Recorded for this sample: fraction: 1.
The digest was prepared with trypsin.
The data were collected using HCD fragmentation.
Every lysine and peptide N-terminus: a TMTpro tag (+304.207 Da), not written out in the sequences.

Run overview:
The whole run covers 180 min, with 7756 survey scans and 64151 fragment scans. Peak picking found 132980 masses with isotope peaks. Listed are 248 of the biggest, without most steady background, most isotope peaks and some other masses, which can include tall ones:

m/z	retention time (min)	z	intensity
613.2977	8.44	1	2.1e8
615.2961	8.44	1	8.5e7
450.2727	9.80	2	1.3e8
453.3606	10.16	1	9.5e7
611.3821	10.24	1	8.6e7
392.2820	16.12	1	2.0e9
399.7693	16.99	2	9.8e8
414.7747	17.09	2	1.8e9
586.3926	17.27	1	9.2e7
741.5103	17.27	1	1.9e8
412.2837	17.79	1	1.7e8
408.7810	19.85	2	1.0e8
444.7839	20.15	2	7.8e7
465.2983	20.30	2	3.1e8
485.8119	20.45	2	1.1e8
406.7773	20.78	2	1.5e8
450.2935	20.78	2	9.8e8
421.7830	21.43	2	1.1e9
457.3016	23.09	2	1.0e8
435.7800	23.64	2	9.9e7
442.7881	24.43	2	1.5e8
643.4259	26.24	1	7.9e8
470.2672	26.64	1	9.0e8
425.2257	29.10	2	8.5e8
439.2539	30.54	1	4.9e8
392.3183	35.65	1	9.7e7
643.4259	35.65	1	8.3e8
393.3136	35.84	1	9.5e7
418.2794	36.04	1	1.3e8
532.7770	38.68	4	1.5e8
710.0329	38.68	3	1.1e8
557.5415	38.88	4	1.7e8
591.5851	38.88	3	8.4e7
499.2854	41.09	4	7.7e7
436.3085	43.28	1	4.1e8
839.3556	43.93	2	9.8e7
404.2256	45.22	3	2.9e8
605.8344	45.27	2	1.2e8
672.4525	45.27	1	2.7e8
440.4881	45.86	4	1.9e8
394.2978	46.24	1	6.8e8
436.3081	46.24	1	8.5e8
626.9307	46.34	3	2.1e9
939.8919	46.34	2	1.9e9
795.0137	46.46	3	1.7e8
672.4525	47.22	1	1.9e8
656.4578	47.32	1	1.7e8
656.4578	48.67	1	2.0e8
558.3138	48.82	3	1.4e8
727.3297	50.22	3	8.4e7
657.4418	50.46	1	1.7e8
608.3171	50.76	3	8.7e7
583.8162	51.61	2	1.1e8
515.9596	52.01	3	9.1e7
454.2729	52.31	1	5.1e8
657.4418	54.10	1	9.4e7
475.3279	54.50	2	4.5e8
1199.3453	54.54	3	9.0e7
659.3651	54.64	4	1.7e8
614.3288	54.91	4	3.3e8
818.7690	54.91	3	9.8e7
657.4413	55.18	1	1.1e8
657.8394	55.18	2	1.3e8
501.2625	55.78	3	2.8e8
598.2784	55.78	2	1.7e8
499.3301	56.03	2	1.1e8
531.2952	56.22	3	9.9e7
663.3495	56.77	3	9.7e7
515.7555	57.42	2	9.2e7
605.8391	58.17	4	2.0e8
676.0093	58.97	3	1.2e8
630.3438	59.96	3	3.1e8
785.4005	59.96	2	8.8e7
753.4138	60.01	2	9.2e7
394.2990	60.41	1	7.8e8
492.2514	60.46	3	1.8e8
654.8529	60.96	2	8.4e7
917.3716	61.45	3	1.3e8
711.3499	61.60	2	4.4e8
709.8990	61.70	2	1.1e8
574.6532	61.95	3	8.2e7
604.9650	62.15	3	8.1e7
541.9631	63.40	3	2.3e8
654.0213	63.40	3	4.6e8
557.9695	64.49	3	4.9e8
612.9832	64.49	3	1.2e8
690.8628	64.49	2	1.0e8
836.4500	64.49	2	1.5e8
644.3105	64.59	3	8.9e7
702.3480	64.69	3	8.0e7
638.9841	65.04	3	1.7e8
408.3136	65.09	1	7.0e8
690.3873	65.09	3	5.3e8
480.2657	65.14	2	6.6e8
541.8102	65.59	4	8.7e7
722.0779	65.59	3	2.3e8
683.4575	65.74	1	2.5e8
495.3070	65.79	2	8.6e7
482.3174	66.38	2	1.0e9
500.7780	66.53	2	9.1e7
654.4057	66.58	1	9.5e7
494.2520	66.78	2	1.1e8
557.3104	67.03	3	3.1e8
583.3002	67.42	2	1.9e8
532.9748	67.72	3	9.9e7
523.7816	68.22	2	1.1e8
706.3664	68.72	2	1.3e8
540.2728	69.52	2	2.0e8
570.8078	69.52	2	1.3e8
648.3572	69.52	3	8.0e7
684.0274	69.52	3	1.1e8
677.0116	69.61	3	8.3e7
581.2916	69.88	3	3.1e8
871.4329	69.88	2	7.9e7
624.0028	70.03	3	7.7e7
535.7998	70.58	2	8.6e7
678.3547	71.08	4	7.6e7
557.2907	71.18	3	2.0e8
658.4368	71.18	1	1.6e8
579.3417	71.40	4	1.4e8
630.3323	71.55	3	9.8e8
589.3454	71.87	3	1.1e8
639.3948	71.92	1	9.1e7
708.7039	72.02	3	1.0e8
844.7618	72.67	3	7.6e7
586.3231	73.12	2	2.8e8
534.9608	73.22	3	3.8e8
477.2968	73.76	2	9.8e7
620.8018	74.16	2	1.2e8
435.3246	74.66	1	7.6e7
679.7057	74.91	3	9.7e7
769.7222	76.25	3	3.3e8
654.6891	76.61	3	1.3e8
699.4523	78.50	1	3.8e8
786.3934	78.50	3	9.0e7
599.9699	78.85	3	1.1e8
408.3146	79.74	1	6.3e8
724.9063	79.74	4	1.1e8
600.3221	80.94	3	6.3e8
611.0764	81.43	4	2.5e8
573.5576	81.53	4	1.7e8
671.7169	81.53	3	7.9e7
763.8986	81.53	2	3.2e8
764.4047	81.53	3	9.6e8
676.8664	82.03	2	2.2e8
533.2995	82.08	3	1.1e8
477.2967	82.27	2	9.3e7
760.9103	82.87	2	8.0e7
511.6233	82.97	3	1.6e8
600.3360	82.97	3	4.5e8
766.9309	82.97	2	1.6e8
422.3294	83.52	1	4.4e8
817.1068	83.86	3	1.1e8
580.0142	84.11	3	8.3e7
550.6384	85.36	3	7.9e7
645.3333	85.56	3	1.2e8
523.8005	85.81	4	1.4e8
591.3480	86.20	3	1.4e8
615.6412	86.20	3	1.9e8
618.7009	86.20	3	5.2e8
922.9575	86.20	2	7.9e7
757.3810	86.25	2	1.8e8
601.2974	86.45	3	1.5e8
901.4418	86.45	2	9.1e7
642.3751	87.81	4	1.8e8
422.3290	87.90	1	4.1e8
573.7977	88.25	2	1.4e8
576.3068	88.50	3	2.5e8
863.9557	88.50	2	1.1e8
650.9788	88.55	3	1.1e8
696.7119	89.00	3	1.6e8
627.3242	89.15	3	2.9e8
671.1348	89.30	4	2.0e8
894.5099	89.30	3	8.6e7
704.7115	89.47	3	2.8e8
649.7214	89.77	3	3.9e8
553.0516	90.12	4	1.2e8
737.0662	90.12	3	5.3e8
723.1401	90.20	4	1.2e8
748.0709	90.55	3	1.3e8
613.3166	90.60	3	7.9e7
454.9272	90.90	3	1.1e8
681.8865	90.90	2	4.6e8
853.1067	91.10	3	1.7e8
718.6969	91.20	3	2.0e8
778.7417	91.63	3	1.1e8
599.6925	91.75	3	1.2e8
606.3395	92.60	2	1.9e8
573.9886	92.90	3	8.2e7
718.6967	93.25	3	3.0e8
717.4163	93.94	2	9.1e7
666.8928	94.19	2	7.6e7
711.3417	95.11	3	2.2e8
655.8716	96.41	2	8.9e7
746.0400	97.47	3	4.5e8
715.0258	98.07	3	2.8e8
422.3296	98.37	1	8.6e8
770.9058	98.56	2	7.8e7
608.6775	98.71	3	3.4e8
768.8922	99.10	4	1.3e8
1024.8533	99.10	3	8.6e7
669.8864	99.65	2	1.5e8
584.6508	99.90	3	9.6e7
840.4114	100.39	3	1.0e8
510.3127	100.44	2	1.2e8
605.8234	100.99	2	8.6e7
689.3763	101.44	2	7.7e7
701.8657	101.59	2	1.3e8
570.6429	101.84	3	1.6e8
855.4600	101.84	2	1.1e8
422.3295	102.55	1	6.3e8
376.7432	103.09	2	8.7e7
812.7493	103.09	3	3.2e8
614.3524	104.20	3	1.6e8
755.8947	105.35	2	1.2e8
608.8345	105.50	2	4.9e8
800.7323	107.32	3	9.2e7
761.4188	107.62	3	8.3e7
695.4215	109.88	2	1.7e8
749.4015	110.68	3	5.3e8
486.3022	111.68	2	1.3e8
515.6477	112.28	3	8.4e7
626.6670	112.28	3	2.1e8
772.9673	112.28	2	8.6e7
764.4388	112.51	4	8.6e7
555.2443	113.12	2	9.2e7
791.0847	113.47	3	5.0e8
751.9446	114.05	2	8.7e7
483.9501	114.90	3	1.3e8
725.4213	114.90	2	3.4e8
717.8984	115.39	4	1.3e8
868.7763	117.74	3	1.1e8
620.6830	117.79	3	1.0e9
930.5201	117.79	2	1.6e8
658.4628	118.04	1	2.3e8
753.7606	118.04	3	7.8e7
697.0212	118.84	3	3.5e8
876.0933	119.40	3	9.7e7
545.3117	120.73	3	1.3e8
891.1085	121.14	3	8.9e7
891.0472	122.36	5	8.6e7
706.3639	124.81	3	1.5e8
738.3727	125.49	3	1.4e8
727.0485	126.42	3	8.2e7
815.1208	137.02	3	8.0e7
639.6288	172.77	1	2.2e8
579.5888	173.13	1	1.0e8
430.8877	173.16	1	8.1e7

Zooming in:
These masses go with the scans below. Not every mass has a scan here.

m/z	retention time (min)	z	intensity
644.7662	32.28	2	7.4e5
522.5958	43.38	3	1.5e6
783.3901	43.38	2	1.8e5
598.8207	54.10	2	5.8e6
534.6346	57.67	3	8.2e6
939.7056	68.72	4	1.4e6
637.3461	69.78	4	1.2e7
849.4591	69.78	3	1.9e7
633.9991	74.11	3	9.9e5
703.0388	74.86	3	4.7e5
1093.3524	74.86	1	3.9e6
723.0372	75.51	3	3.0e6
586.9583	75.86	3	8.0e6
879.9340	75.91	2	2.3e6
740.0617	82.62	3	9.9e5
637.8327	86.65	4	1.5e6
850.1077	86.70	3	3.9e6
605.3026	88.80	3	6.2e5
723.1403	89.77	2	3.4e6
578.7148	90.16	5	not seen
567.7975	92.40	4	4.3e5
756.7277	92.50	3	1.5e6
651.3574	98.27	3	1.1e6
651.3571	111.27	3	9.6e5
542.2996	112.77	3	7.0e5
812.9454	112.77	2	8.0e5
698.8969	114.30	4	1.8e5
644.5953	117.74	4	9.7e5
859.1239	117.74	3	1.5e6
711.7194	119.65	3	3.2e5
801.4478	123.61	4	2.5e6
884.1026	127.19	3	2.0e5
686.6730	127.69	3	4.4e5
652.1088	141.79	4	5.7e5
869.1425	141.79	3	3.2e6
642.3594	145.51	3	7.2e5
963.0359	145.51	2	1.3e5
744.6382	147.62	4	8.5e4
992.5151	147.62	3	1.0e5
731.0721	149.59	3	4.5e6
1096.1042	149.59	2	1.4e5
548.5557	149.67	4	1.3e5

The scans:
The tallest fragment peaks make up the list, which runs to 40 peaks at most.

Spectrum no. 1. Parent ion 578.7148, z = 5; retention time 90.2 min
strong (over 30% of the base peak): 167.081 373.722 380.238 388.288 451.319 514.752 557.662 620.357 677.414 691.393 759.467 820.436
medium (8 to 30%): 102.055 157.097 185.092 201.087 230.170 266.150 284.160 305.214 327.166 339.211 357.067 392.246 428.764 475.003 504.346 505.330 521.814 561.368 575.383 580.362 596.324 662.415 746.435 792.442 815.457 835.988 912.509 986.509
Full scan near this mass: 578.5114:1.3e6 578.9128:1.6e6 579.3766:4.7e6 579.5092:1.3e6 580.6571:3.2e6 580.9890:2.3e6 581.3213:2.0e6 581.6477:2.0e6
Assignments: 820.44 is b5 | 451.32 is y1 | 620.36 is b3 | 691.39 is b4 | 759.47 is PSAAK internal | 167.08 is PS-H2O internal | 514.75 is y6^2 | 373.72 is y4-H3PO4^2 | 677.41 is y3 | 185.09 is PS internal | 305.21 is cleaved tag | 746.44 is y4-H3PO4 | 266.15 is PSV-H2O internal | 339.21 is y3^2 | 102.06 is imm(E) | 596.32 is y11^3 | 986.51 is b7-H2O | 505.33 is b2 | 580.36 is y2 | 504.35 is AK internal | 392.25 is b1 | 662.42 is SAAK internal | 284.16 is PSV internal | 792.44 is a5 | 575.38 is AAK internal | 157.10 is PS-CO internal | 201.09 is AE internal | 327.17 is PSAA internal
Leading candidate: SLDAEPSVPSAAKPSS[Phospho]PEK
Estimated probability: 98%

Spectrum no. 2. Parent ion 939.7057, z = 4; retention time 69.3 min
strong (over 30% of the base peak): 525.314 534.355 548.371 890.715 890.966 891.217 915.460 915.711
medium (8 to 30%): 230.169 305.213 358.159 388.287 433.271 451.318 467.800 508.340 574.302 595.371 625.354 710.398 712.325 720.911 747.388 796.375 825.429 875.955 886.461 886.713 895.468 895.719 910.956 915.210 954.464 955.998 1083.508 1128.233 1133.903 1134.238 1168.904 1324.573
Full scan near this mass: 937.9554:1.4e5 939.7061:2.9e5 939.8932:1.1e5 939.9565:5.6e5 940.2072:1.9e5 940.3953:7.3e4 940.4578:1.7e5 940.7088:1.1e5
Assignments: 548.37 is y2 | 915.71 is precursor-H3PO4^4 13C2 | 534.36 is y4^2 | 915.46 is precursor-H3PO4^4 13C | 525.31 is b4-H3PO4^2 | 747.39 is b8-H3PO4^2 | 825.43 is b10-H3PO4^2 | 451.32 is y1 | 915.21 is precursor-H3PO4^4 | 305.21 is cleaved tag | 954.46 is y11^2 | 574.30 is b4^2 | 625.35 is b6-H3PO4^2 | 467.80 is b3-H3PO4^2 | 875.96 is b11-H3PO4^2 | 433.27 is b1 | 720.91 is y7^2 | 956.00 is y12-H3PO4^2 | 796.38 is b8^2
Leading candidate: QKS[Phospho]DAEEDGVTGS[Phospho]QDEEDSKPK
Estimated probability: 95%

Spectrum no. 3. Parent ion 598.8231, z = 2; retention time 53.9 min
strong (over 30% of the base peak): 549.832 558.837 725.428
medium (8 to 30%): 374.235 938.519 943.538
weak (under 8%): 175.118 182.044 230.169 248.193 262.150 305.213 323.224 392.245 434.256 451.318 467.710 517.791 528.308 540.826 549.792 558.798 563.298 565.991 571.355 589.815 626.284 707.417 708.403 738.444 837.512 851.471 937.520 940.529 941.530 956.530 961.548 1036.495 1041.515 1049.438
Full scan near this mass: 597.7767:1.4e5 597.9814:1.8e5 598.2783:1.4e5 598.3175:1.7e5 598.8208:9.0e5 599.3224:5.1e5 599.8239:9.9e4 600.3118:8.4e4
Assignments: 549.83 is precursor-H3PO4^2 | 725.43 is y7 | 175.12 is y1 | 305.21 is cleaved tag | 571.36 is y5 | 626.28 is b3 | 589.82 is precursor-H2O^2 | 738.44 is b5-H3PO4 | 528.31 is b3-H3PO4 | 708.40 is y7-NH3 | 262.15 is y2 | 707.42 is y7-H2O | 837.51 is b6-H3PO4
Leading candidate: S[Phospho]PGPIVSR
Estimated probability: 99%

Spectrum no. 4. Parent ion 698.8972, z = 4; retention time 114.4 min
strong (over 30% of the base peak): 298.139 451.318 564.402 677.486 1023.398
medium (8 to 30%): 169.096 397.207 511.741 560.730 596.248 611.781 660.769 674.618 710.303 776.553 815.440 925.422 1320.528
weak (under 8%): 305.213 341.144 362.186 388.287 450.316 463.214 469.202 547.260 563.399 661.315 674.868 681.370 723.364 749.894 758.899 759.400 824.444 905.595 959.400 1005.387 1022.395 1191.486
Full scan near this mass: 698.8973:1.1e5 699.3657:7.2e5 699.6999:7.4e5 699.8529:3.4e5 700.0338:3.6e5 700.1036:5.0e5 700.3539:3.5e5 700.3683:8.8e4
Assignments: 564.40 is y2 | 451.32 is y1 | 677.49 is y3 | 815.44 is b11-H2O^2 | 341.14 is PDQ internal | 305.21 is cleaved tag | 759.40 is b10-NH3^2 | 469.20 is PDQQ internal | 758.90 is b10-H2O^2 | 824.44 is b11^2
Leading candidate: RQSHLLLQS[Phospho]SLPDQQLLK
Estimated probability: 15%
Not ruled out: RQSHLLLQSS[Phospho]LPDQQLLK, probability 10%

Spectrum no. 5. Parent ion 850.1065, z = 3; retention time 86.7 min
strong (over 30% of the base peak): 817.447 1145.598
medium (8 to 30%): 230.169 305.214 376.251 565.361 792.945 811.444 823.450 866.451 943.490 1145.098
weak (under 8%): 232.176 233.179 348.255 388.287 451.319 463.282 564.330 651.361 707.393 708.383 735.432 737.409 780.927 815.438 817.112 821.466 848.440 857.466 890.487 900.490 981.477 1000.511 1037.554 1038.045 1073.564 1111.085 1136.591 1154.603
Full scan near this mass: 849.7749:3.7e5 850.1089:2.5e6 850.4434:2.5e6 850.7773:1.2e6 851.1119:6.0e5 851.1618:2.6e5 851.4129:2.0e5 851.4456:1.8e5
Assignments: 817.45 is precursor-H3PO4^3 | 565.36 is y2 | 376.25 is b1 | 866.45 is y5 | 305.21 is cleaved tag | 943.49 is b13-H3PO4^2 | 792.95 is b10-H3PO4^2 | 737.41 is y4 | 451.32 is y1 | 890.49 is b7-H3PO4 | 981.48 is y6 | 1038.05 is y14-H3PO4^2 | 780.93 is y8^2 | 821.47 is b6 | 708.38 is b5 | 463.28 is b2 | 564.33 is b3 | 735.43 is b9-H3PO4^2 | 651.36 is b4 | 848.44 is y5-H2O | 857.47 is b11-H3PO4^2 | 900.49 is y11-H3PO4^2 | 348.26 is a1 | 707.39 is y7^2 | 1000.51 is b14-H3PO4^2 | 1037.55 is b8-H3PO4 | 815.44 is y9-H3PO4^2
Leading candidate: ASTSGLS[Phospho]FKDEGDNK
Estimated probability: 99%

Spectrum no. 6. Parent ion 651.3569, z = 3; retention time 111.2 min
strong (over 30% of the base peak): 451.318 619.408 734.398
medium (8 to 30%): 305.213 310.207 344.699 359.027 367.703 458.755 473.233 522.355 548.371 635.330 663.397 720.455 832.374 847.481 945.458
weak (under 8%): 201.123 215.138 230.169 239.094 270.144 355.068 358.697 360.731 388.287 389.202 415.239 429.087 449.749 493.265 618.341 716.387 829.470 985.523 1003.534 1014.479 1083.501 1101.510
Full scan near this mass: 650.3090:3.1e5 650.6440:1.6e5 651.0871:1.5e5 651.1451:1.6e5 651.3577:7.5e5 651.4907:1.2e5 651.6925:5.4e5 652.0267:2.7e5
Assignments: 619.41 is y3 | 734.40 is b5-H3PO4 | 451.32 is y1 | 310.21 is y3^2 | 720.46 is y4 | 522.36 is y2 | 635.33 is b4-H3PO4 | 832.37 is b5 | 945.46 is b6 | 305.21 is cleaved tag | 847.48 is b6-H3PO4 | 1101.51 is b8-H2O | 360.73 is y4^2 | 215.14 is LT internal | 1014.48 is b7-H2O | 270.14 is TPA internal | 389.20 is SSLT internal | 201.12 is LS internal
Leading candidate: SSSS[Phospho]VLSSLTPAK
Estimated probability: 35%
Not ruled out: SSS[Phospho]SVLSSLTPAK, probability 30%; SS[Phospho]SSVLSSLTPAK, probability 20%; S[Phospho]SSSVLSSLTPAK, probability 15%

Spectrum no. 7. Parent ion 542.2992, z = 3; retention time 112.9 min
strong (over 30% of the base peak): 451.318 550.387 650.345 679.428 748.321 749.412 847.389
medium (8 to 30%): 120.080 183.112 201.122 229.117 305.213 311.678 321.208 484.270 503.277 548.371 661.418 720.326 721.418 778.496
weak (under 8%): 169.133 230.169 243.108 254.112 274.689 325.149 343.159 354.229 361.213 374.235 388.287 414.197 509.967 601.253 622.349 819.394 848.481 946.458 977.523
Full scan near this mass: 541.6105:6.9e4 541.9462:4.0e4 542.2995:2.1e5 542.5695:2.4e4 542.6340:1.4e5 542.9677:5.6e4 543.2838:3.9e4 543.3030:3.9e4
Assignments: 451.32 is y1 | 550.39 is y2 | 748.32 is b3 | 847.39 is b4 | 749.41 is b4-H3PO4 | 650.35 is b3-H3PO4 | 679.43 is y3 | 229.12 is VE internal | 503.28 is b2-H3PO4 | 778.50 is y4 | 120.08 is imm(F) | 201.12 is VE-CO internal | 661.42 is y3-H2O | 305.21 is cleaved tag | 720.33 is a3 | 819.39 is a4 | 601.25 is b2 | 848.48 is b5-H3PO4 | 977.52 is b6-H3PO4 | 946.46 is b5
Leading candidate: S[Phospho]EFVVEVK
Estimated probability: 99%

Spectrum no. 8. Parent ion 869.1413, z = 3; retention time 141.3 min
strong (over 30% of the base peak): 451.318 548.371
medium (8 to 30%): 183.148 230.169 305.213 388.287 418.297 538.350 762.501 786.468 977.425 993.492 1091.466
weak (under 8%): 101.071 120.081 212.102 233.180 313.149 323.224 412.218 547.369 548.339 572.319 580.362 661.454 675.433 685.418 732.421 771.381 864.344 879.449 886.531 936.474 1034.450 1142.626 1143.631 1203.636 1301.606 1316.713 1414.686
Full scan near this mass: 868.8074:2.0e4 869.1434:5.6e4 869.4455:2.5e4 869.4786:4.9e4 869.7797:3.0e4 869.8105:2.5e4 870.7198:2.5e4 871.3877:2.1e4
Assignments: 548.37 is y2 | 451.32 is y1 | 1091.47 is b8 | 993.49 is b8-H3PO4 | 762.50 is y4 | 977.43 is b6 | 305.21 is cleaved tag | 1301.61 is b10 | 879.45 is b6-H3PO4 | 1034.45 is b7 | 1414.69 is b11 | 661.45 is y3 | 1203.64 is b10-H3PO4 | 864.34 is b5 | 936.47 is b7-H3PO4 | 1316.71 is b11-H3PO4 | 212.10 is GGP internal | 101.07 is imm(Q)
Leading candidate: GS[Phospho]YGDLGGPIITTQVTIPK
Estimated probability: 90%

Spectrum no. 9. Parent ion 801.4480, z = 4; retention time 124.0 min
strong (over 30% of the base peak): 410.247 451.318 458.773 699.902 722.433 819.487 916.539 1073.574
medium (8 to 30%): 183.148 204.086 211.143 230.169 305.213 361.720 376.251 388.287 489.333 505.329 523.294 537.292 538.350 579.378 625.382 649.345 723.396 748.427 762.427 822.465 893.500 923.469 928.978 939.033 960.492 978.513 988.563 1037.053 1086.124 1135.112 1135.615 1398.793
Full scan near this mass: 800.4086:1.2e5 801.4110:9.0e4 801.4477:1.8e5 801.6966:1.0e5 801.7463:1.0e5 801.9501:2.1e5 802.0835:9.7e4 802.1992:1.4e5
Assignments: 458.77 is y6^2 | 410.25 is y5^2 | 451.32 is y1 | 819.49 is y5 | 916.54 is y6 | 722.43 is y4 | 699.90 is b10-H3PO4^2 | 1398.79 is b10-H3PO4 | 1135.62 is b18-NH3^2 | 361.72 is y4^2 | 1037.05 is b16^2 | 978.51 is b15-H2O^2 | 305.21 is cleaved tag | 376.25 is b1 | 1135.11 is b18-H2O^2 | 538.35 is y2 | 748.43 is b11-H3PO4^2 | 625.38 is y3 | 489.33 is b2 | 928.98 is b14-H2O^2
Leading candidate: AILS[Phospho]EQNRISPPPSVVLTPPPSSK
Estimated probability: 45%
Not ruled out: AILSEQNRIS[Phospho]PPPSVVLTPPPSSK, probability 25%

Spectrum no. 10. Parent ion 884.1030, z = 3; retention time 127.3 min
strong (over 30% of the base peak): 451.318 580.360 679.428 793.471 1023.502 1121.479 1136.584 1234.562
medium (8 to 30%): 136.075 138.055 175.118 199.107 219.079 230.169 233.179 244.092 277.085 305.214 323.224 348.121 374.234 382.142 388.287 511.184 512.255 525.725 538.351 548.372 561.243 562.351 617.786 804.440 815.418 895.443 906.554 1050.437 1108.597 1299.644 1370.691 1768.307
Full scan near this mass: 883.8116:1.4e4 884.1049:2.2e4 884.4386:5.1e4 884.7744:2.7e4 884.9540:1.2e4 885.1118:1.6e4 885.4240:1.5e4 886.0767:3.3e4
Assignments: 451.32 is y1 | 580.36 is y2 | 793.47 is y4 | 1121.48 is b8 | 1023.50 is b8-H3PO4 | 1136.58 is b9-H3PO4 | 1234.56 is b9 | 679.43 is y3 | 305.21 is cleaved tag | 136.08 is imm(Y) | 906.55 is y5 | 348.12 is AM[Oxidation]E internal | 562.35 is y2-H2O | 511.18 is YAM[Oxidation]E internal | 895.44 is b6-H3PO4 | 277.09 is M[Oxidation]E internal | 219.08 is AM[Oxidation] internal | 382.14 is YAM[Oxidation] internal | 1370.69 is b11-H3PO4 | 244.09 is ADG internal | 1050.44 is b7 | 1299.64 is b10-H3PO4
Leading candidate: S[Phospho]FSTADGAIYAM[Oxidation]EINVEK
Estimated probability: 65%
Not ruled out: SFS[Phospho]TADGAIYAM[Oxidation]EINVEK, probability 20%; SFST[Phospho]ADGAIYAM[Oxidation]EINVEK, probability 10%

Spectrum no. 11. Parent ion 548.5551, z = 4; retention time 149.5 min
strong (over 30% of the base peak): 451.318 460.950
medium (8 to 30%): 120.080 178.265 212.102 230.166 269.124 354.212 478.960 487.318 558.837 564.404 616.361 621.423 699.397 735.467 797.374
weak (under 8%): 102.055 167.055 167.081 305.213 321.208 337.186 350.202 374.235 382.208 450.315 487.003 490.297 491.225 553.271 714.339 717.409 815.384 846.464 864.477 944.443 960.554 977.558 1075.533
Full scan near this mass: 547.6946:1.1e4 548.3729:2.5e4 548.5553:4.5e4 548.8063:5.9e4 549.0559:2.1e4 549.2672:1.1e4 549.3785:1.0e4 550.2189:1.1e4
Assignments: 451.32 is y1 | 120.08 is imm(F) | 487.32 is b2-H3PO4 | 269.12 is PNG internal | 797.37 is b4-H2O | 735.47 is y4 | 616.36 is b3-H3PO4 | 558.84 is y8^2 | 621.42 is y3 | 564.40 is y2 | 212.10 is PN internal | 714.34 is b3 | 977.56 is b6-H3PO4 | 717.41 is b4-H3PO4 | 1075.53 is b6 | 305.21 is cleaved tag | 944.44 is b5-H2O | 864.48 is b5-H3PO4 | 553.27 is PNGING internal | 382.21 is LPNG internal | 102.06 is imm(E) | 815.38 is b4
Leading candidate: S[Phospho]LETFLPNGINGIK
Estimated probability: 99%

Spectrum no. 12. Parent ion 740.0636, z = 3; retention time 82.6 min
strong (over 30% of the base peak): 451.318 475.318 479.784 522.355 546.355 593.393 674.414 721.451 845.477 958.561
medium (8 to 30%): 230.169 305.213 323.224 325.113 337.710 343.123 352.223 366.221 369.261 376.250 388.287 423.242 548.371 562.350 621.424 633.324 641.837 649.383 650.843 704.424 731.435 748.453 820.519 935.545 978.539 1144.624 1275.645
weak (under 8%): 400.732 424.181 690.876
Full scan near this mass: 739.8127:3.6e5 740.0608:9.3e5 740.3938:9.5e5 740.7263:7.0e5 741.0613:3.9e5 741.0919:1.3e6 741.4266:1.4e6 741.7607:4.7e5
Assignments: 451.32 is y1 | 522.36 is y2 | 593.39 is y3 | 845.48 is b6 | 721.45 is y4 | 958.56 is b7 | 546.36 is b3 | 674.41 is b4 | 475.32 is b2 | 704.42 is y4-NH3 | 305.21 is cleaved tag | 935.55 is y6 | 731.44 is b5 | 376.25 is b1 | 820.52 is y5
Leading candidate: AVAQGNLSS[Phospho]ADVQAAK
Estimated probability: 70%
Not ruled out: AVAQGNLS[Phospho]SADVQAAK, probability 25%

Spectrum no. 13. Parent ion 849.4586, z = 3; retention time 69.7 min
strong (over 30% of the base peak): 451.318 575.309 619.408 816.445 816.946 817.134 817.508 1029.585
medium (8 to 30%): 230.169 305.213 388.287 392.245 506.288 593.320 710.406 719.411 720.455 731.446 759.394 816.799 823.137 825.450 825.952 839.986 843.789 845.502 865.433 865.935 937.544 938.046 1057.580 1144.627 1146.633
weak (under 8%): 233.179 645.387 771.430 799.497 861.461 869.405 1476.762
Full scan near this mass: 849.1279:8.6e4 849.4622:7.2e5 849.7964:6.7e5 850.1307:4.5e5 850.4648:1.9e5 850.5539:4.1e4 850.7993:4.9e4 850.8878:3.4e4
Assignments: 817.51 is y5 | 619.41 is y3 | 575.31 is b3-H3PO4 | 816.95 is b10-H3PO4^2 13C | 816.45 is b10-H3PO4^2 | 1029.59 is y7 | 451.32 is y1 | 865.94 is b10^2 13C | 865.43 is b10^2 | 938.05 is y12^2 13C | 305.21 is cleaved tag | 710.41 is b8-H3PO4^2 | 759.39 is b8^2 | 816.80 is precursor-H3PO4^3 | 392.25 is b1 | 937.54 is y12^2 | 506.29 is b2 | 843.79 is precursor-NH3^3 | 720.46 is y4 | 731.45 is y8^2 | 845.50 is PVSEK internal | 869.41 is b5 | 799.50 is y5-H2O | 645.39 is KPD internal | 771.43 is b5-H3PO4
Leading candidate: SNS[Phospho]PVSEKPDPTPAK
Estimated probability: 98%

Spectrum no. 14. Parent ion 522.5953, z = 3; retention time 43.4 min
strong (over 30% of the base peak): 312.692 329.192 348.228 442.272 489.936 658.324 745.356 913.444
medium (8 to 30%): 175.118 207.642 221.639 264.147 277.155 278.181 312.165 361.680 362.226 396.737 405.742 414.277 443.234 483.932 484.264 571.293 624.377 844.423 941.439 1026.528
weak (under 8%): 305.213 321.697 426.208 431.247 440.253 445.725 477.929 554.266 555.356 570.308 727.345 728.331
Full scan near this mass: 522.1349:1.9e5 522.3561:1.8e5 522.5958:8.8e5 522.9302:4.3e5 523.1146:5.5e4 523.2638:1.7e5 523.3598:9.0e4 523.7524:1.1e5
Assignments: 745.36 is y7 | 312.69 is b3-H3PO4^2 | 442.27 is b1 | 489.94 is precursor-H3PO4^3 | 658.32 is y6 | 329.19 is y3 | 913.44 is y9-H3PO4 | 443.23 is y4 | 221.64 is b1^2 | 571.29 is y5 | 362.23 is b4-H3PO4^2 | 414.28 is a1 | 405.74 is b5-H3PO4^2 | 844.42 is y8 | 312.17 is y3-NH3 | 624.38 is b3-H3PO4 | 1026.53 is y10-H3PO4 | 278.18 is b2^2 | 175.12 is y1 | 361.68 is b3^2 | 445.73 is b5-H2O^2 | 727.35 is y7-H2O | 554.27 is y5-NH3 | 555.36 is b2 | 305.21 is cleaved tag | 728.33 is y7-NH3 | 570.31 is b8-H3PO4^2 | 426.21 is y4-NH3
Leading candidate: HLS[Phospho]VSSQNPGR
Estimated probability: 99%

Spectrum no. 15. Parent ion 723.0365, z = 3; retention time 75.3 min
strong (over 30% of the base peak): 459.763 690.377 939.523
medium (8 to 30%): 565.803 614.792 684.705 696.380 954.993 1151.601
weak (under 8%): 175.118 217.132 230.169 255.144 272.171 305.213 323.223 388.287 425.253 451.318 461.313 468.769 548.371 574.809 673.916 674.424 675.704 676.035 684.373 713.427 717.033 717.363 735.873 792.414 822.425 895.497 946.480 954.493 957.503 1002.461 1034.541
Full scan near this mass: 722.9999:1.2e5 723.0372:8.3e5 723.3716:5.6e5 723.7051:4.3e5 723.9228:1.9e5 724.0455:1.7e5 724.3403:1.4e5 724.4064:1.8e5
Assignments: 690.38 is precursor-H3PO4^3 | 939.52 is y8 | 459.76 is b6-H3PO4^2 | 565.80 is b8-H3PO4^2 | 1151.60 is y10 | 614.79 is b8^2 | 272.17 is y2 | 305.21 is cleaved tag | 425.25 is b5^2 | 717.36 is precursor-NH3^3 | 713.43 is y6 | 255.14 is y2-NH3 | 792.41 is b12-H3PO4^2 | 175.12 is y1 | 717.03 is precursor-H2O^3 | 461.31 is b1 | 735.87 is b11-H3PO4^2
Leading candidate: RPGPHS[Phospho]PDPENLLTPR
Estimated probability: 99%

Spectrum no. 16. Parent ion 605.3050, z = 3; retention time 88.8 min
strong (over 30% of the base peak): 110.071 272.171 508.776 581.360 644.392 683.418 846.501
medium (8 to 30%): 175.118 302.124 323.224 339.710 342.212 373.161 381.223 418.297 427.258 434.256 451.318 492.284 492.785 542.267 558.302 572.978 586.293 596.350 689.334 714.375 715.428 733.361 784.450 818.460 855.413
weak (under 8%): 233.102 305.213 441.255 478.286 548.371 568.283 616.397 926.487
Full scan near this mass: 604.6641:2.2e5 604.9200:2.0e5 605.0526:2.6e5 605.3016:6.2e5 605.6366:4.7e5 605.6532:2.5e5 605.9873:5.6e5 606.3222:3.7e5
Assignments: 581.36 is b2 | 272.17 is y2 | 110.07 is imm(H) | 846.50 is b5 | 418.30 is b1 | 175.12 is y1 | 492.79 is b6^2 13C | 492.28 is b6^2 | 733.36 is y7-H3PO4 | 586.29 is y6-H3PO4 | 305.21 is cleaved tag | 568.28 is y11-H3PO4^2
Leading candidate: LYPPAHFGSTS[Phospho]PR
Estimated probability: 80%
Not ruled out: LYPPAHFGS[Phospho]TSPR, probability 10%; LYPPAHFGST[Phospho]SPR, probability 5%

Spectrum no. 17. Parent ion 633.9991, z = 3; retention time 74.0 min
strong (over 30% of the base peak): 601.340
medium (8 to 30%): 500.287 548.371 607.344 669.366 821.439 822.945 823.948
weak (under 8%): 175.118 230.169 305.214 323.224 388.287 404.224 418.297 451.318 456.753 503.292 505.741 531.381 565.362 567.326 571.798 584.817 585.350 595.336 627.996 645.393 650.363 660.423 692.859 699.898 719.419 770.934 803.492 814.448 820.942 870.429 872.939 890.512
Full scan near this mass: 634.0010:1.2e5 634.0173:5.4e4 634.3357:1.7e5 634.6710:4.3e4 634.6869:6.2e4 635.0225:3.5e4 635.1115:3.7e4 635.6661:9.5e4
Assignments: 601.34 is precursor-H3PO4^3 | 607.34 is b8-NH3^2 | 669.37 is y7-H3PO4 | 456.75 is y9-H3PO4^2 | 567.33 is b7^2 | 175.12 is y1 | 650.36 is b9-H3PO4^2 | 890.51 is b5 | 305.21 is cleaved tag | 418.30 is b1 | 660.42 is b3 | 503.29 is y5 | 571.80 is y11-H3PO4^2 | 814.45 is b13-H3PO4^2 | 505.74 is y9^2 | 531.38 is b2 | 770.93 is b12-H3PO4^2 | 628.00 is precursor-H2O^3 | 404.22 is y4 | 692.86 is y13-H3PO4^2 | 699.90 is b10-H3PO4^2
Leading candidate: LLETESRPS[Phospho]VAASR
Estimated probability: 95%

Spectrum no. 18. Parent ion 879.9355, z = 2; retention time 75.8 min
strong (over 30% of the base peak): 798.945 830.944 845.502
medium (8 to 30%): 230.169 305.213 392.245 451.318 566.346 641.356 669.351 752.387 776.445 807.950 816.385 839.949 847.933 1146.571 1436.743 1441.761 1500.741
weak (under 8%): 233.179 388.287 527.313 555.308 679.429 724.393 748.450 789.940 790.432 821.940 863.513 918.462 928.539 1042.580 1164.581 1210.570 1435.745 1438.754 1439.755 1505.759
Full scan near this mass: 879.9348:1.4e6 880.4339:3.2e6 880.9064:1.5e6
Assignments: 830.94 is precursor-H3PO4^2 | 845.50 is y5-H3PO4 | 451.32 is y1 | 669.35 is b3 | 752.39 is b4-CH4SO | 816.39 is b4 | 305.21 is cleaved tag | 392.25 is b1 | 847.93 is precursor-CH4SO^2 | 566.35 is y2 | 641.36 is a3 | 679.43 is y3 | 555.31 is b2 | 527.31 is a2 | 1210.57 is b8-H3PO4 | 748.45 is y4-H3PO4
Leading candidate: SYNM[Oxidation]PS[Phospho]LDK
Estimated probability: 99%

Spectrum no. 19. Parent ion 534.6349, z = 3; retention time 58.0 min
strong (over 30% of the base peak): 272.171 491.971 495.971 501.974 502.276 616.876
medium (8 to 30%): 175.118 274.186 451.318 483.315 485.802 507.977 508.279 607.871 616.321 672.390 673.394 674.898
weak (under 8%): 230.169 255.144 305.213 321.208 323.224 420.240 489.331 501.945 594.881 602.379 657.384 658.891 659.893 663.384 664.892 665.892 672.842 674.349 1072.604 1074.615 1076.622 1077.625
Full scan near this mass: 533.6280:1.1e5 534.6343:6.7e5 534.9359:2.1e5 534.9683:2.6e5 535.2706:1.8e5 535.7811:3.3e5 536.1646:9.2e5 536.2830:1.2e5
Assignments: 272.17 is y2 | 616.88 is b6-H3PO4^2 | 501.97 is precursor-H3PO4^3 | 483.32 is b3^2 | 175.12 is y1 | 420.24 is b1 | 305.21 is cleaved tag | 255.14 is y2-NH3
Leading candidate: DLKPST[Phospho]PR
Estimated probability: 90%

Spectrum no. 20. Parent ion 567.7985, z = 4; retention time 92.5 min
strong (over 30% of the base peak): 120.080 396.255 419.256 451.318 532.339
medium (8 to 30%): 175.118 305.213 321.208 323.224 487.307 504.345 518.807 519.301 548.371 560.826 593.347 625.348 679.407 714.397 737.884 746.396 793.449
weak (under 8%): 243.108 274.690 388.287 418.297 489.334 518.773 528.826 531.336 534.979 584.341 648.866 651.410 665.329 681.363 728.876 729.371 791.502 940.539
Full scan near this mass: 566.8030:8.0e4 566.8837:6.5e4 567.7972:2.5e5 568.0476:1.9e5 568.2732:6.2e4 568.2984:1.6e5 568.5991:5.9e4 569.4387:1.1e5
Assignments: 532.34 is b2 | 120.08 is imm(F) | 419.26 is b1 | 396.26 is y4^2 | 679.41 is b3 | 487.31 is y6-H3PO4^2 | 504.35 is a2 | 746.40 is y10-H3PO4^2 | 305.21 is cleaved tag | 560.83 is y7-H3PO4^2 | 625.35 is y8-H3PO4^2 | 793.45 is b4 | 175.12 is y1 | 665.33 is y8-H2O^2 | 791.50 is y4 | 243.11 is NQ internal | 651.41 is a3
Leading candidate: NLFNQEM[Oxidation]LS[Phospho]PSKR
Estimated probability: 95%

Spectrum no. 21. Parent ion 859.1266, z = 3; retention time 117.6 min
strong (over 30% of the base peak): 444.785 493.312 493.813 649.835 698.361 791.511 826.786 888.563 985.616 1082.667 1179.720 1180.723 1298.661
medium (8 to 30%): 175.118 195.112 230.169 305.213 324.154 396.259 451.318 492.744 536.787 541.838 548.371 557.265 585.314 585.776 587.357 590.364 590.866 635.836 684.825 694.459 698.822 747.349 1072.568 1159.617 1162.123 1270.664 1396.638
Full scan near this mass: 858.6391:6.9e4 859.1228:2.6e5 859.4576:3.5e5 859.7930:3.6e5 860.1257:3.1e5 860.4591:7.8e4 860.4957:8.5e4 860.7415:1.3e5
Assignments: 985.62 is y9 | 888.56 is y8 | 1180.72 is y11 13C | 1082.67 is y10 | 1179.72 is y11 | 791.51 is y7 | 649.84 is b10-H3PO4^2 | 1298.66 is b10-H3PO4 | 698.36 is b11-H3PO4^2 | 493.81 is y9^2 13C | 444.79 is y8^2 | 493.31 is y9^2 | 698.82 is b10^2 | 541.84 is y10^2 | 590.87 is y11^2 13C | 747.35 is b11^2 | 590.36 is y11^2 | 396.26 is y7^2 | 195.11 is PP internal | 585.78 is b8^2 | 694.46 is y6 | 587.36 is b3-H3PO4 | 557.27 is b7^2 | 536.79 is b8-H3PO4^2 | 492.74 is b6^2 | 305.21 is cleaved tag | 1396.64 is b10 | 324.15 is PEP internal | 1072.57 is b8-H3PO4 | 175.12 is y1 | 585.31 is b9-H3PO4^2
Leading candidate: RGS[Phospho]LGEEGPEPPPPPPLPLVR
Estimated probability: 90%

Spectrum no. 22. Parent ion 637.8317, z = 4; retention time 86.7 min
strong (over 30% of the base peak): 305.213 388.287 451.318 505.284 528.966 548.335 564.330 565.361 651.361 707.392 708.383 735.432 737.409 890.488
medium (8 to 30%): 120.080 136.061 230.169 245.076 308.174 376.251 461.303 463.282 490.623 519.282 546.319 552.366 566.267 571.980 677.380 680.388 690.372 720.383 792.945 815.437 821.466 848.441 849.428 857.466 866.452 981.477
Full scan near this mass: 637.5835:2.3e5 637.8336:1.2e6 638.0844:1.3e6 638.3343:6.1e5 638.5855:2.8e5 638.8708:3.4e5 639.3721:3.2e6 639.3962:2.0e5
Same neutral mass as scan 5, in a different charge state and at about the same time. Recurring here: that scan's b5, b6, y1, y2, y4, y5, y6 and y7^2.
Assignments: 708.38 is b5 | 737.41 is y4 | 451.32 is y1 | 565.36 is y2 | 305.21 is cleaved tag | 651.36 is b4 | 564.33 is b3 | 735.43 is b9-H3PO4^2 | 707.39 is y7^2 | 548.34 is y2-NH3 | 890.49 is b7-H3PO4 | 680.39 is y3 | 981.48 is y6 | 463.28 is b2 | 792.95 is b10-H3PO4^2 | 376.25 is b1 | 821.47 is b6 | 120.08 is imm(F) | 546.32 is b3-H2O | 690.37 is b5-H2O | 815.44 is y9-H3PO4^2 | 866.45 is y5 | 848.44 is y5-H2O | 857.47 is b11-H3PO4^2 | 720.38 is y4-NH3 | 677.38 is KDE internal | 849.43 is y5-NH3 | 245.08 is DE internal
Leading candidate: ASTSGLS[Phospho]FKDEGDNK
Estimated probability: 98%

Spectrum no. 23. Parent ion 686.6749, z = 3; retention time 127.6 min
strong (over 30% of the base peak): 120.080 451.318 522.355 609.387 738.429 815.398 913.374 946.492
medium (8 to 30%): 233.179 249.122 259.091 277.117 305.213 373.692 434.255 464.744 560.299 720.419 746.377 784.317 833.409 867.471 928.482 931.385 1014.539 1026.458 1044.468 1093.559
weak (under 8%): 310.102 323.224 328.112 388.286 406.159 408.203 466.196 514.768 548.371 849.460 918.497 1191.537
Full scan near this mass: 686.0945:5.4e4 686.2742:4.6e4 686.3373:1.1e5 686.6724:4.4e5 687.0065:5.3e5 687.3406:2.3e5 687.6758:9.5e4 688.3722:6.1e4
Assignments: 451.32 is y1 | 609.39 is y3 | 522.36 is y2 | 913.37 is b5-H2O | 120.08 is imm(F) | 738.43 is y4 | 946.49 is b6-H3PO4 | 277.12 is FE internal | 833.41 is b5-H3PO4 | 1026.46 is b6-H2O | 867.47 is y5 | 746.38 is b4-H3PO4 | 305.21 is cleaved tag | 1044.47 is b6 | 1093.56 is b7-H3PO4 | 249.12 is FE-CO internal | 931.39 is b5 | 720.42 is y4-H2O | 560.30 is b3-H3PO4 | 434.26 is b1 | 1014.54 is y6 | 259.09 is EE internal | 849.46 is y5-H2O | 1191.54 is b7 | 406.16 is FEE internal
Leading candidate: EGS[Phospho]WSLFEESAK
Estimated probability: 98%

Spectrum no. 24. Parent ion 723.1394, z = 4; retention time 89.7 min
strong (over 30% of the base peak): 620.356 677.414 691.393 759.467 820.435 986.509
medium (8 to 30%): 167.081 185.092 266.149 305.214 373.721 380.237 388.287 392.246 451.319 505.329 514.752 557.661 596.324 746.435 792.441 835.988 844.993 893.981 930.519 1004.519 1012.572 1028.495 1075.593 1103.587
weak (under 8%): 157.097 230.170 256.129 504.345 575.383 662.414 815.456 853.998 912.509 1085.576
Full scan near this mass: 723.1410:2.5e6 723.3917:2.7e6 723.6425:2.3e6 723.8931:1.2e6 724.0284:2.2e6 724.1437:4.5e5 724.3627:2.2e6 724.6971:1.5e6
Same neutral mass as scan 1, in a different charge state and at about the same time. Recurring here: scan 1's b2, b3, b4, b5, y1, y3, y6^2 and y11^3.
Assignments: 820.44 is b5 | 691.39 is b4 | 759.47 is PSAAK internal | 677.41 is y3 | 620.36 is b3 | 986.51 is b7-H2O | 893.98 is y11^2 | 844.99 is y11-H3PO4^2 | 167.08 is PS-H2O internal | 451.32 is y1 | 1103.59 is b8 | 746.44 is y4-H3PO4 | 1004.52 is b7 | 505.33 is b2 | 514.75 is y6^2 | 596.32 is y11^3 | 1028.50 is y6 | 305.21 is cleaved tag | 185.09 is PS internal | 930.52 is y6-H3PO4 | 792.44 is a5 | 392.25 is b1 | 373.72 is y4-H3PO4^2 | 1075.59 is a8 | 1085.58 is b8-H2O | 157.10 is PS-CO internal | 504.35 is AK internal | 662.41 is SAAK internal | 575.38 is AAK internal | 256.13 is PSA internal
Leading candidate: SLDAEPSVPSAAKPSS[Phospho]PEK
Estimated probability: 98%

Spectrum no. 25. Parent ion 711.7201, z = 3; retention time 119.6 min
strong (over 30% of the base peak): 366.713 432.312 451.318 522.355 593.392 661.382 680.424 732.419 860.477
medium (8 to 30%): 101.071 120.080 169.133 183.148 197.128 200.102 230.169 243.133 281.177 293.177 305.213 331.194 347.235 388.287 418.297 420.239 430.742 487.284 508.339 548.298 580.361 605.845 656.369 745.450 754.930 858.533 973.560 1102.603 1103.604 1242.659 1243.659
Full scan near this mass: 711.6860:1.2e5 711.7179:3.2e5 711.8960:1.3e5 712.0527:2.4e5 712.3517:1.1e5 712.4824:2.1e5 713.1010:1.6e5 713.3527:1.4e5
Assignments: 451.32 is y1 | 522.36 is y2 | 860.48 is b5 | 680.42 is y4 | 732.42 is b4 | 593.39 is y3 | 661.38 is b3 | 305.21 is cleaved tag | 548.30 is b2 | 973.56 is b6 | 1103.60 is b7 13C | 1102.60 is b7 | 200.10 is AQ internal | 1243.66 is b9-H3PO4 13C | 101.07 is imm(Q) | 243.13 is LE internal | 1242.66 is b9-H3PO4 | 420.24 is b1
Leading candidate: DQIAQLEAS[Phospho]LSAAK
Estimated probability: 99%

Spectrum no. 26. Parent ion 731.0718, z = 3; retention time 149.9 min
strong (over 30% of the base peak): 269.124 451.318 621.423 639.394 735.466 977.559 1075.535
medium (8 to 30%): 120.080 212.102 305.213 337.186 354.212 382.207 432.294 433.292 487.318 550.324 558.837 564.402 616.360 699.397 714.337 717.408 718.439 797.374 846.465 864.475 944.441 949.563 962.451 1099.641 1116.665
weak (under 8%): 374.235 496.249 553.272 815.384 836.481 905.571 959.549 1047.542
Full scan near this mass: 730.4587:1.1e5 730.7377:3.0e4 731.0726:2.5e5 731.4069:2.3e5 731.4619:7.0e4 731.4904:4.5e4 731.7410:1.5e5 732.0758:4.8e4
The same neutral mass as scan 11, at another charge and at about the same time. Shared peaks include scan 11's b3, b4, b6, y1, y2, y3, y4 and y8^2.
Assignments: 451.32 is y1 | 735.47 is y4 | 977.56 is b6-H3PO4 | 1075.54 is b6 | 269.12 is PNG internal | 621.42 is y3 | 864.48 is b5-H3PO4 | 797.37 is b4-H2O | 944.44 is b5-H2O | 120.08 is imm(F) | 558.84 is y8^2 | 212.10 is PN internal | 564.40 is y2 | 1116.67 is y8 | 962.45 is b5 | 714.34 is b3 | 305.21 is cleaved tag | 550.32 is y8-NH3^2 | 616.36 is b3-H3PO4 | 382.21 is LPNG internal | 718.44 is y4-NH3 | 1099.64 is y8-NH3 | 717.41 is b4-H3PO4 | 487.32 is b2-H3PO4 | 905.57 is y6 | 496.25 is PNGIN internal | 815.38 is b4 | 553.27 is PNGING internal | 1047.54 is a6
Leading candidate: S[Phospho]LETFLPNGINGIK
Estimated probability: 98%

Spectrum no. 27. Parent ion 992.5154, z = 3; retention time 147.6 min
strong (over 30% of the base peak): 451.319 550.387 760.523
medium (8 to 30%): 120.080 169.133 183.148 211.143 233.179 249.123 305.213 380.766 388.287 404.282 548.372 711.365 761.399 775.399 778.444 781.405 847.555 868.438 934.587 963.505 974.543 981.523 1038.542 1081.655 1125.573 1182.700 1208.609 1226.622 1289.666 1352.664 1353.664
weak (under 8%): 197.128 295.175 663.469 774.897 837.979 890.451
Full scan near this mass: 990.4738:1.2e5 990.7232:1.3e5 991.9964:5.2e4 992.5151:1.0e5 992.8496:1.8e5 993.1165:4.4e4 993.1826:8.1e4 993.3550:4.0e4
Assignments: 760.52 is y4 | 451.32 is y1 | 550.39 is y2 | 934.59 is y6 | 847.56 is y5 | 1353.66 is b11-H3PO4 13C | 1352.66 is b11-H3PO4 | 404.28 is b1 | 169.13 is PV-CO internal | 249.12 is FT internal | 183.15 is PI-CO internal | 1208.61 is b9-H3PO4 | 211.14 is PI internal | 120.08 is imm(F) | 1182.70 is y8 | 305.21 is cleaved tag | 1081.66 is y7 | 380.77 is y4^2 | 963.51 is b6-H3PO4 | 663.47 is y3 | 197.13 is PV internal
Leading candidate: VQ[Deamidated]M[Oxidation]T[Phospho]SLGSTGSPVFTFSSPIVK
Estimated probability: 90%

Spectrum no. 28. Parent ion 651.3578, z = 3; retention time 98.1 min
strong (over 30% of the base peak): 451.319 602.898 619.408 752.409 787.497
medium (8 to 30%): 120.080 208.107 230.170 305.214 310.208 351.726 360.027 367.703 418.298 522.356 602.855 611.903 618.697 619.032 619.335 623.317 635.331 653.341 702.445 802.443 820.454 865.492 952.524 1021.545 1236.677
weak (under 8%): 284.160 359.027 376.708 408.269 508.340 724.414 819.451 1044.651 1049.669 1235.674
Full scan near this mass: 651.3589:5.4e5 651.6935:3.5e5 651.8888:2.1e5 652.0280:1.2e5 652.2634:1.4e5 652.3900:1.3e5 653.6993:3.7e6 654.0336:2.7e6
Assignments: 619.41 is y3 | 752.41 is b5 | 451.32 is y1 | 522.36 is y2 | 653.34 is b4 | 310.21 is y3^2 | 865.49 is b6 | 702.45 is y4-H3PO4 | 351.73 is y4-H3PO4^2 | 635.33 is b4-H2O | 952.52 is b7 | 305.21 is cleaved tag | 1021.55 is b8-H2O | 618.70 is precursor-H3PO4^3 | 1236.68 is b10-H3PO4 13C | 408.27 is y5-H3PO4^2 | 1235.67 is b10-H3PO4 | 724.41 is a5
Leading candidate: SSSSVLSSLT[Phospho]PAK
Estimated probability: 99%

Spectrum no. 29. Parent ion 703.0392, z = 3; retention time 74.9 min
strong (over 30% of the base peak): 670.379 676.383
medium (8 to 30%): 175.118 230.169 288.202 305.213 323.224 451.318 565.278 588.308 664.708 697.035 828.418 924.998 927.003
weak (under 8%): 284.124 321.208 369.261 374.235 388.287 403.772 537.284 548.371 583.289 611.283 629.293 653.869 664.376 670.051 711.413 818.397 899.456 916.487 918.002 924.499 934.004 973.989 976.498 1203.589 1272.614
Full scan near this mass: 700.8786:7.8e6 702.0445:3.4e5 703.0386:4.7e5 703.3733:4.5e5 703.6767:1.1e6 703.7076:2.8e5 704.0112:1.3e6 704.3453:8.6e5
Assignments: 670.38 is precursor-H3PO4^3 | 175.12 is y1 | 588.31 is y5 | 305.21 is cleaved tag | 697.04 is precursor-H2O^3 | 403.77 is b2-H3PO4^2 | 1203.59 is y11 | 369.26 is b1^2 | 1272.61 is y12-H3PO4 | 818.40 is y7 | 918.00 is b12-H3PO4^2 | 711.41 is b8-H3PO4^2
Leading candidate: KS[Phospho]ASNLTELQGDR
Estimated probability: 80%

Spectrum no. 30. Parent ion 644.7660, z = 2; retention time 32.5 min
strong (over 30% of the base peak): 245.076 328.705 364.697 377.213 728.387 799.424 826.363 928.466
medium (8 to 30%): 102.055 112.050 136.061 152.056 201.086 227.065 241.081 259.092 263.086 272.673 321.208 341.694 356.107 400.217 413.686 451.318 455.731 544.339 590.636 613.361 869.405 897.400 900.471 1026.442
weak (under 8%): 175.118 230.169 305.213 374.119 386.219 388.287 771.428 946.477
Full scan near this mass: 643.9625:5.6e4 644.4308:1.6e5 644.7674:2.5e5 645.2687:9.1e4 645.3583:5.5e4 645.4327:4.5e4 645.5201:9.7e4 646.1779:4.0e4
Assignments: 245.08 is y2-H2O | 928.47 is b7-H3PO4 | 799.42 is b6-H3PO4 | 897.40 is b6 | 102.06 is imm(E) | 1026.44 is b7 | 613.36 is b4-H3PO4 | 263.09 is y2 | 869.41 is a6 | 305.21 is cleaved tag | 374.12 is y3-H2O
Leading candidate: GAT[Phospho]PADEDE
Estimated probability: 35%

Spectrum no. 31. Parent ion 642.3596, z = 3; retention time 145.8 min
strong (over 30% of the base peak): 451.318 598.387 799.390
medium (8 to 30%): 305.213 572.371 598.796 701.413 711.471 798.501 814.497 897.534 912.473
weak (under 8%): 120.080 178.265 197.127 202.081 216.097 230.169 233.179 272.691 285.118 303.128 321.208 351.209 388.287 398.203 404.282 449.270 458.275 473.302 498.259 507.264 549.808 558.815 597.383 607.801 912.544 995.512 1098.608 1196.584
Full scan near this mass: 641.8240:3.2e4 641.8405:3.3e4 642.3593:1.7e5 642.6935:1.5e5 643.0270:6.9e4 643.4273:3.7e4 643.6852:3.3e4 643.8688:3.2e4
Assignments: 598.39 is y2 | 451.32 is y1 | 799.39 is b4 | 701.41 is b4-H3PO4 | 814.50 is b5-H3PO4 | 912.47 is b5 | 572.37 is b3-H3PO4 | 711.47 is y3 | 798.50 is y4 | 305.21 is cleaved tag | 120.08 is imm(F) | 473.30 is b2-H3PO4 | 285.12 is TNS-H2O internal | 995.51 is b6-H2O | 303.13 is TNS internal | 1196.58 is b8-H2O | 404.28 is b1 | 912.54 is y5 | 216.10 is TN internal | 202.08 is NS internal
Leading candidate: VS[Phospho]VELTNSLFK
Estimated probability: 99%

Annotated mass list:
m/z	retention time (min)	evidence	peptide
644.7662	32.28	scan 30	GAT[Phospho]PADEDE (only a guess)
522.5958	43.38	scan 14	HLS[Phospho]VSSQNPGR
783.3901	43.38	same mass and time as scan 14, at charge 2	HLS[Phospho]VSSQNPGR
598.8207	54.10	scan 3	S[Phospho]PGPIVSR
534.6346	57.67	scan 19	DLKPST[Phospho]PR
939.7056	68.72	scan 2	QKS[Phospho]DAEEDGVTGS[Phospho]QDEEDSKPK
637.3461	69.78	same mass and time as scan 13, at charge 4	SNS[Phospho]PVSEKPDPTPAK
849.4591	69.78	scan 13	SNS[Phospho]PVSEKPDPTPAK
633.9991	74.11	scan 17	LLETESRPS[Phospho]VAASR
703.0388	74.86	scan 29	KS[Phospho]ASNLTELQGDR (uncertain)
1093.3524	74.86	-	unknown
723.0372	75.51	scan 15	RPGPHS[Phospho]PDPENLLTPR
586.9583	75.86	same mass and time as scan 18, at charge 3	SYNM[Oxidation]PS[Phospho]LDK
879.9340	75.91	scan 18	SYNM[Oxidation]PS[Phospho]LDK
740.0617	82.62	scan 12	AVAQGNLSS[Phospho]ADVQAAK (site uncertain)
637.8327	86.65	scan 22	ASTSGLS[Phospho]FKDEGDNK
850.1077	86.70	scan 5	ASTSGLS[Phospho]FKDEGDNK
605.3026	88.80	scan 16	LYPPAHFGSTS[Phospho]PR (site uncertain)
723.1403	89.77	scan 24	SLDAEPSVPSAAKPSS[Phospho]PEK
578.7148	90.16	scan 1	SLDAEPSVPSAAKPSS[Phospho]PEK
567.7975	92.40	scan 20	NLFNQEM[Oxidation]LS[Phospho]PSKR
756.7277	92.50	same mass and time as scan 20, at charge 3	NLFNQEM[Oxidation]LS[Phospho]PSKR
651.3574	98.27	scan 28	SSSSVLSSLT[Phospho]PAK
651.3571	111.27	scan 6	SSSS[Phospho]VLSSLTPAK (site uncertain)
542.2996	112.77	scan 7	S[Phospho]EFVVEVK
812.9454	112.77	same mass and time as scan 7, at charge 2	S[Phospho]EFVVEVK
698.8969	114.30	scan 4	RQSHLLLQS[Phospho]SLPDQQLLK (only a guess)
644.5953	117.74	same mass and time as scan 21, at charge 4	RGS[Phospho]LGEEGPEPPPPPPLPLVR
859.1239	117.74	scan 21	RGS[Phospho]LGEEGPEPPPPPPLPLVR
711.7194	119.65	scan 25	DQIAQLEAS[Phospho]LSAAK
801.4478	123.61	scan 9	AILS[Phospho]EQNRISPPPSVVLTPPPSSK (only a guess)
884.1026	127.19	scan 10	S[Phospho]FSTADGAIYAM[Oxidation]EINVEK (site uncertain)
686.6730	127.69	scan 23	EGS[Phospho]WSLFEESAK
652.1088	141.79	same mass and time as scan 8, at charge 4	GS[Phospho]YGDLGGPIITTQVTIPK
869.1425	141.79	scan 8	GS[Phospho]YGDLGGPIITTQVTIPK
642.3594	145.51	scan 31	VS[Phospho]VELTNSLFK
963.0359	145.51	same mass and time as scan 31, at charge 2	VS[Phospho]VELTNSLFK
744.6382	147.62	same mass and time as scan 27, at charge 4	VQ[Deamidated]M[Oxidation]T[Phospho]SLGSTGSPVFTFSSPIVK
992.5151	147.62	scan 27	VQ[Deamidated]M[Oxidation]T[Phospho]SLGSTGSPVFTFSSPIVK
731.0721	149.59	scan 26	S[Phospho]LETFLPNGINGIK
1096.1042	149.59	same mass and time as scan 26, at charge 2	S[Phospho]LETFLPNGINGIK
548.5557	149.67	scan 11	S[Phospho]LETFLPNGINGIK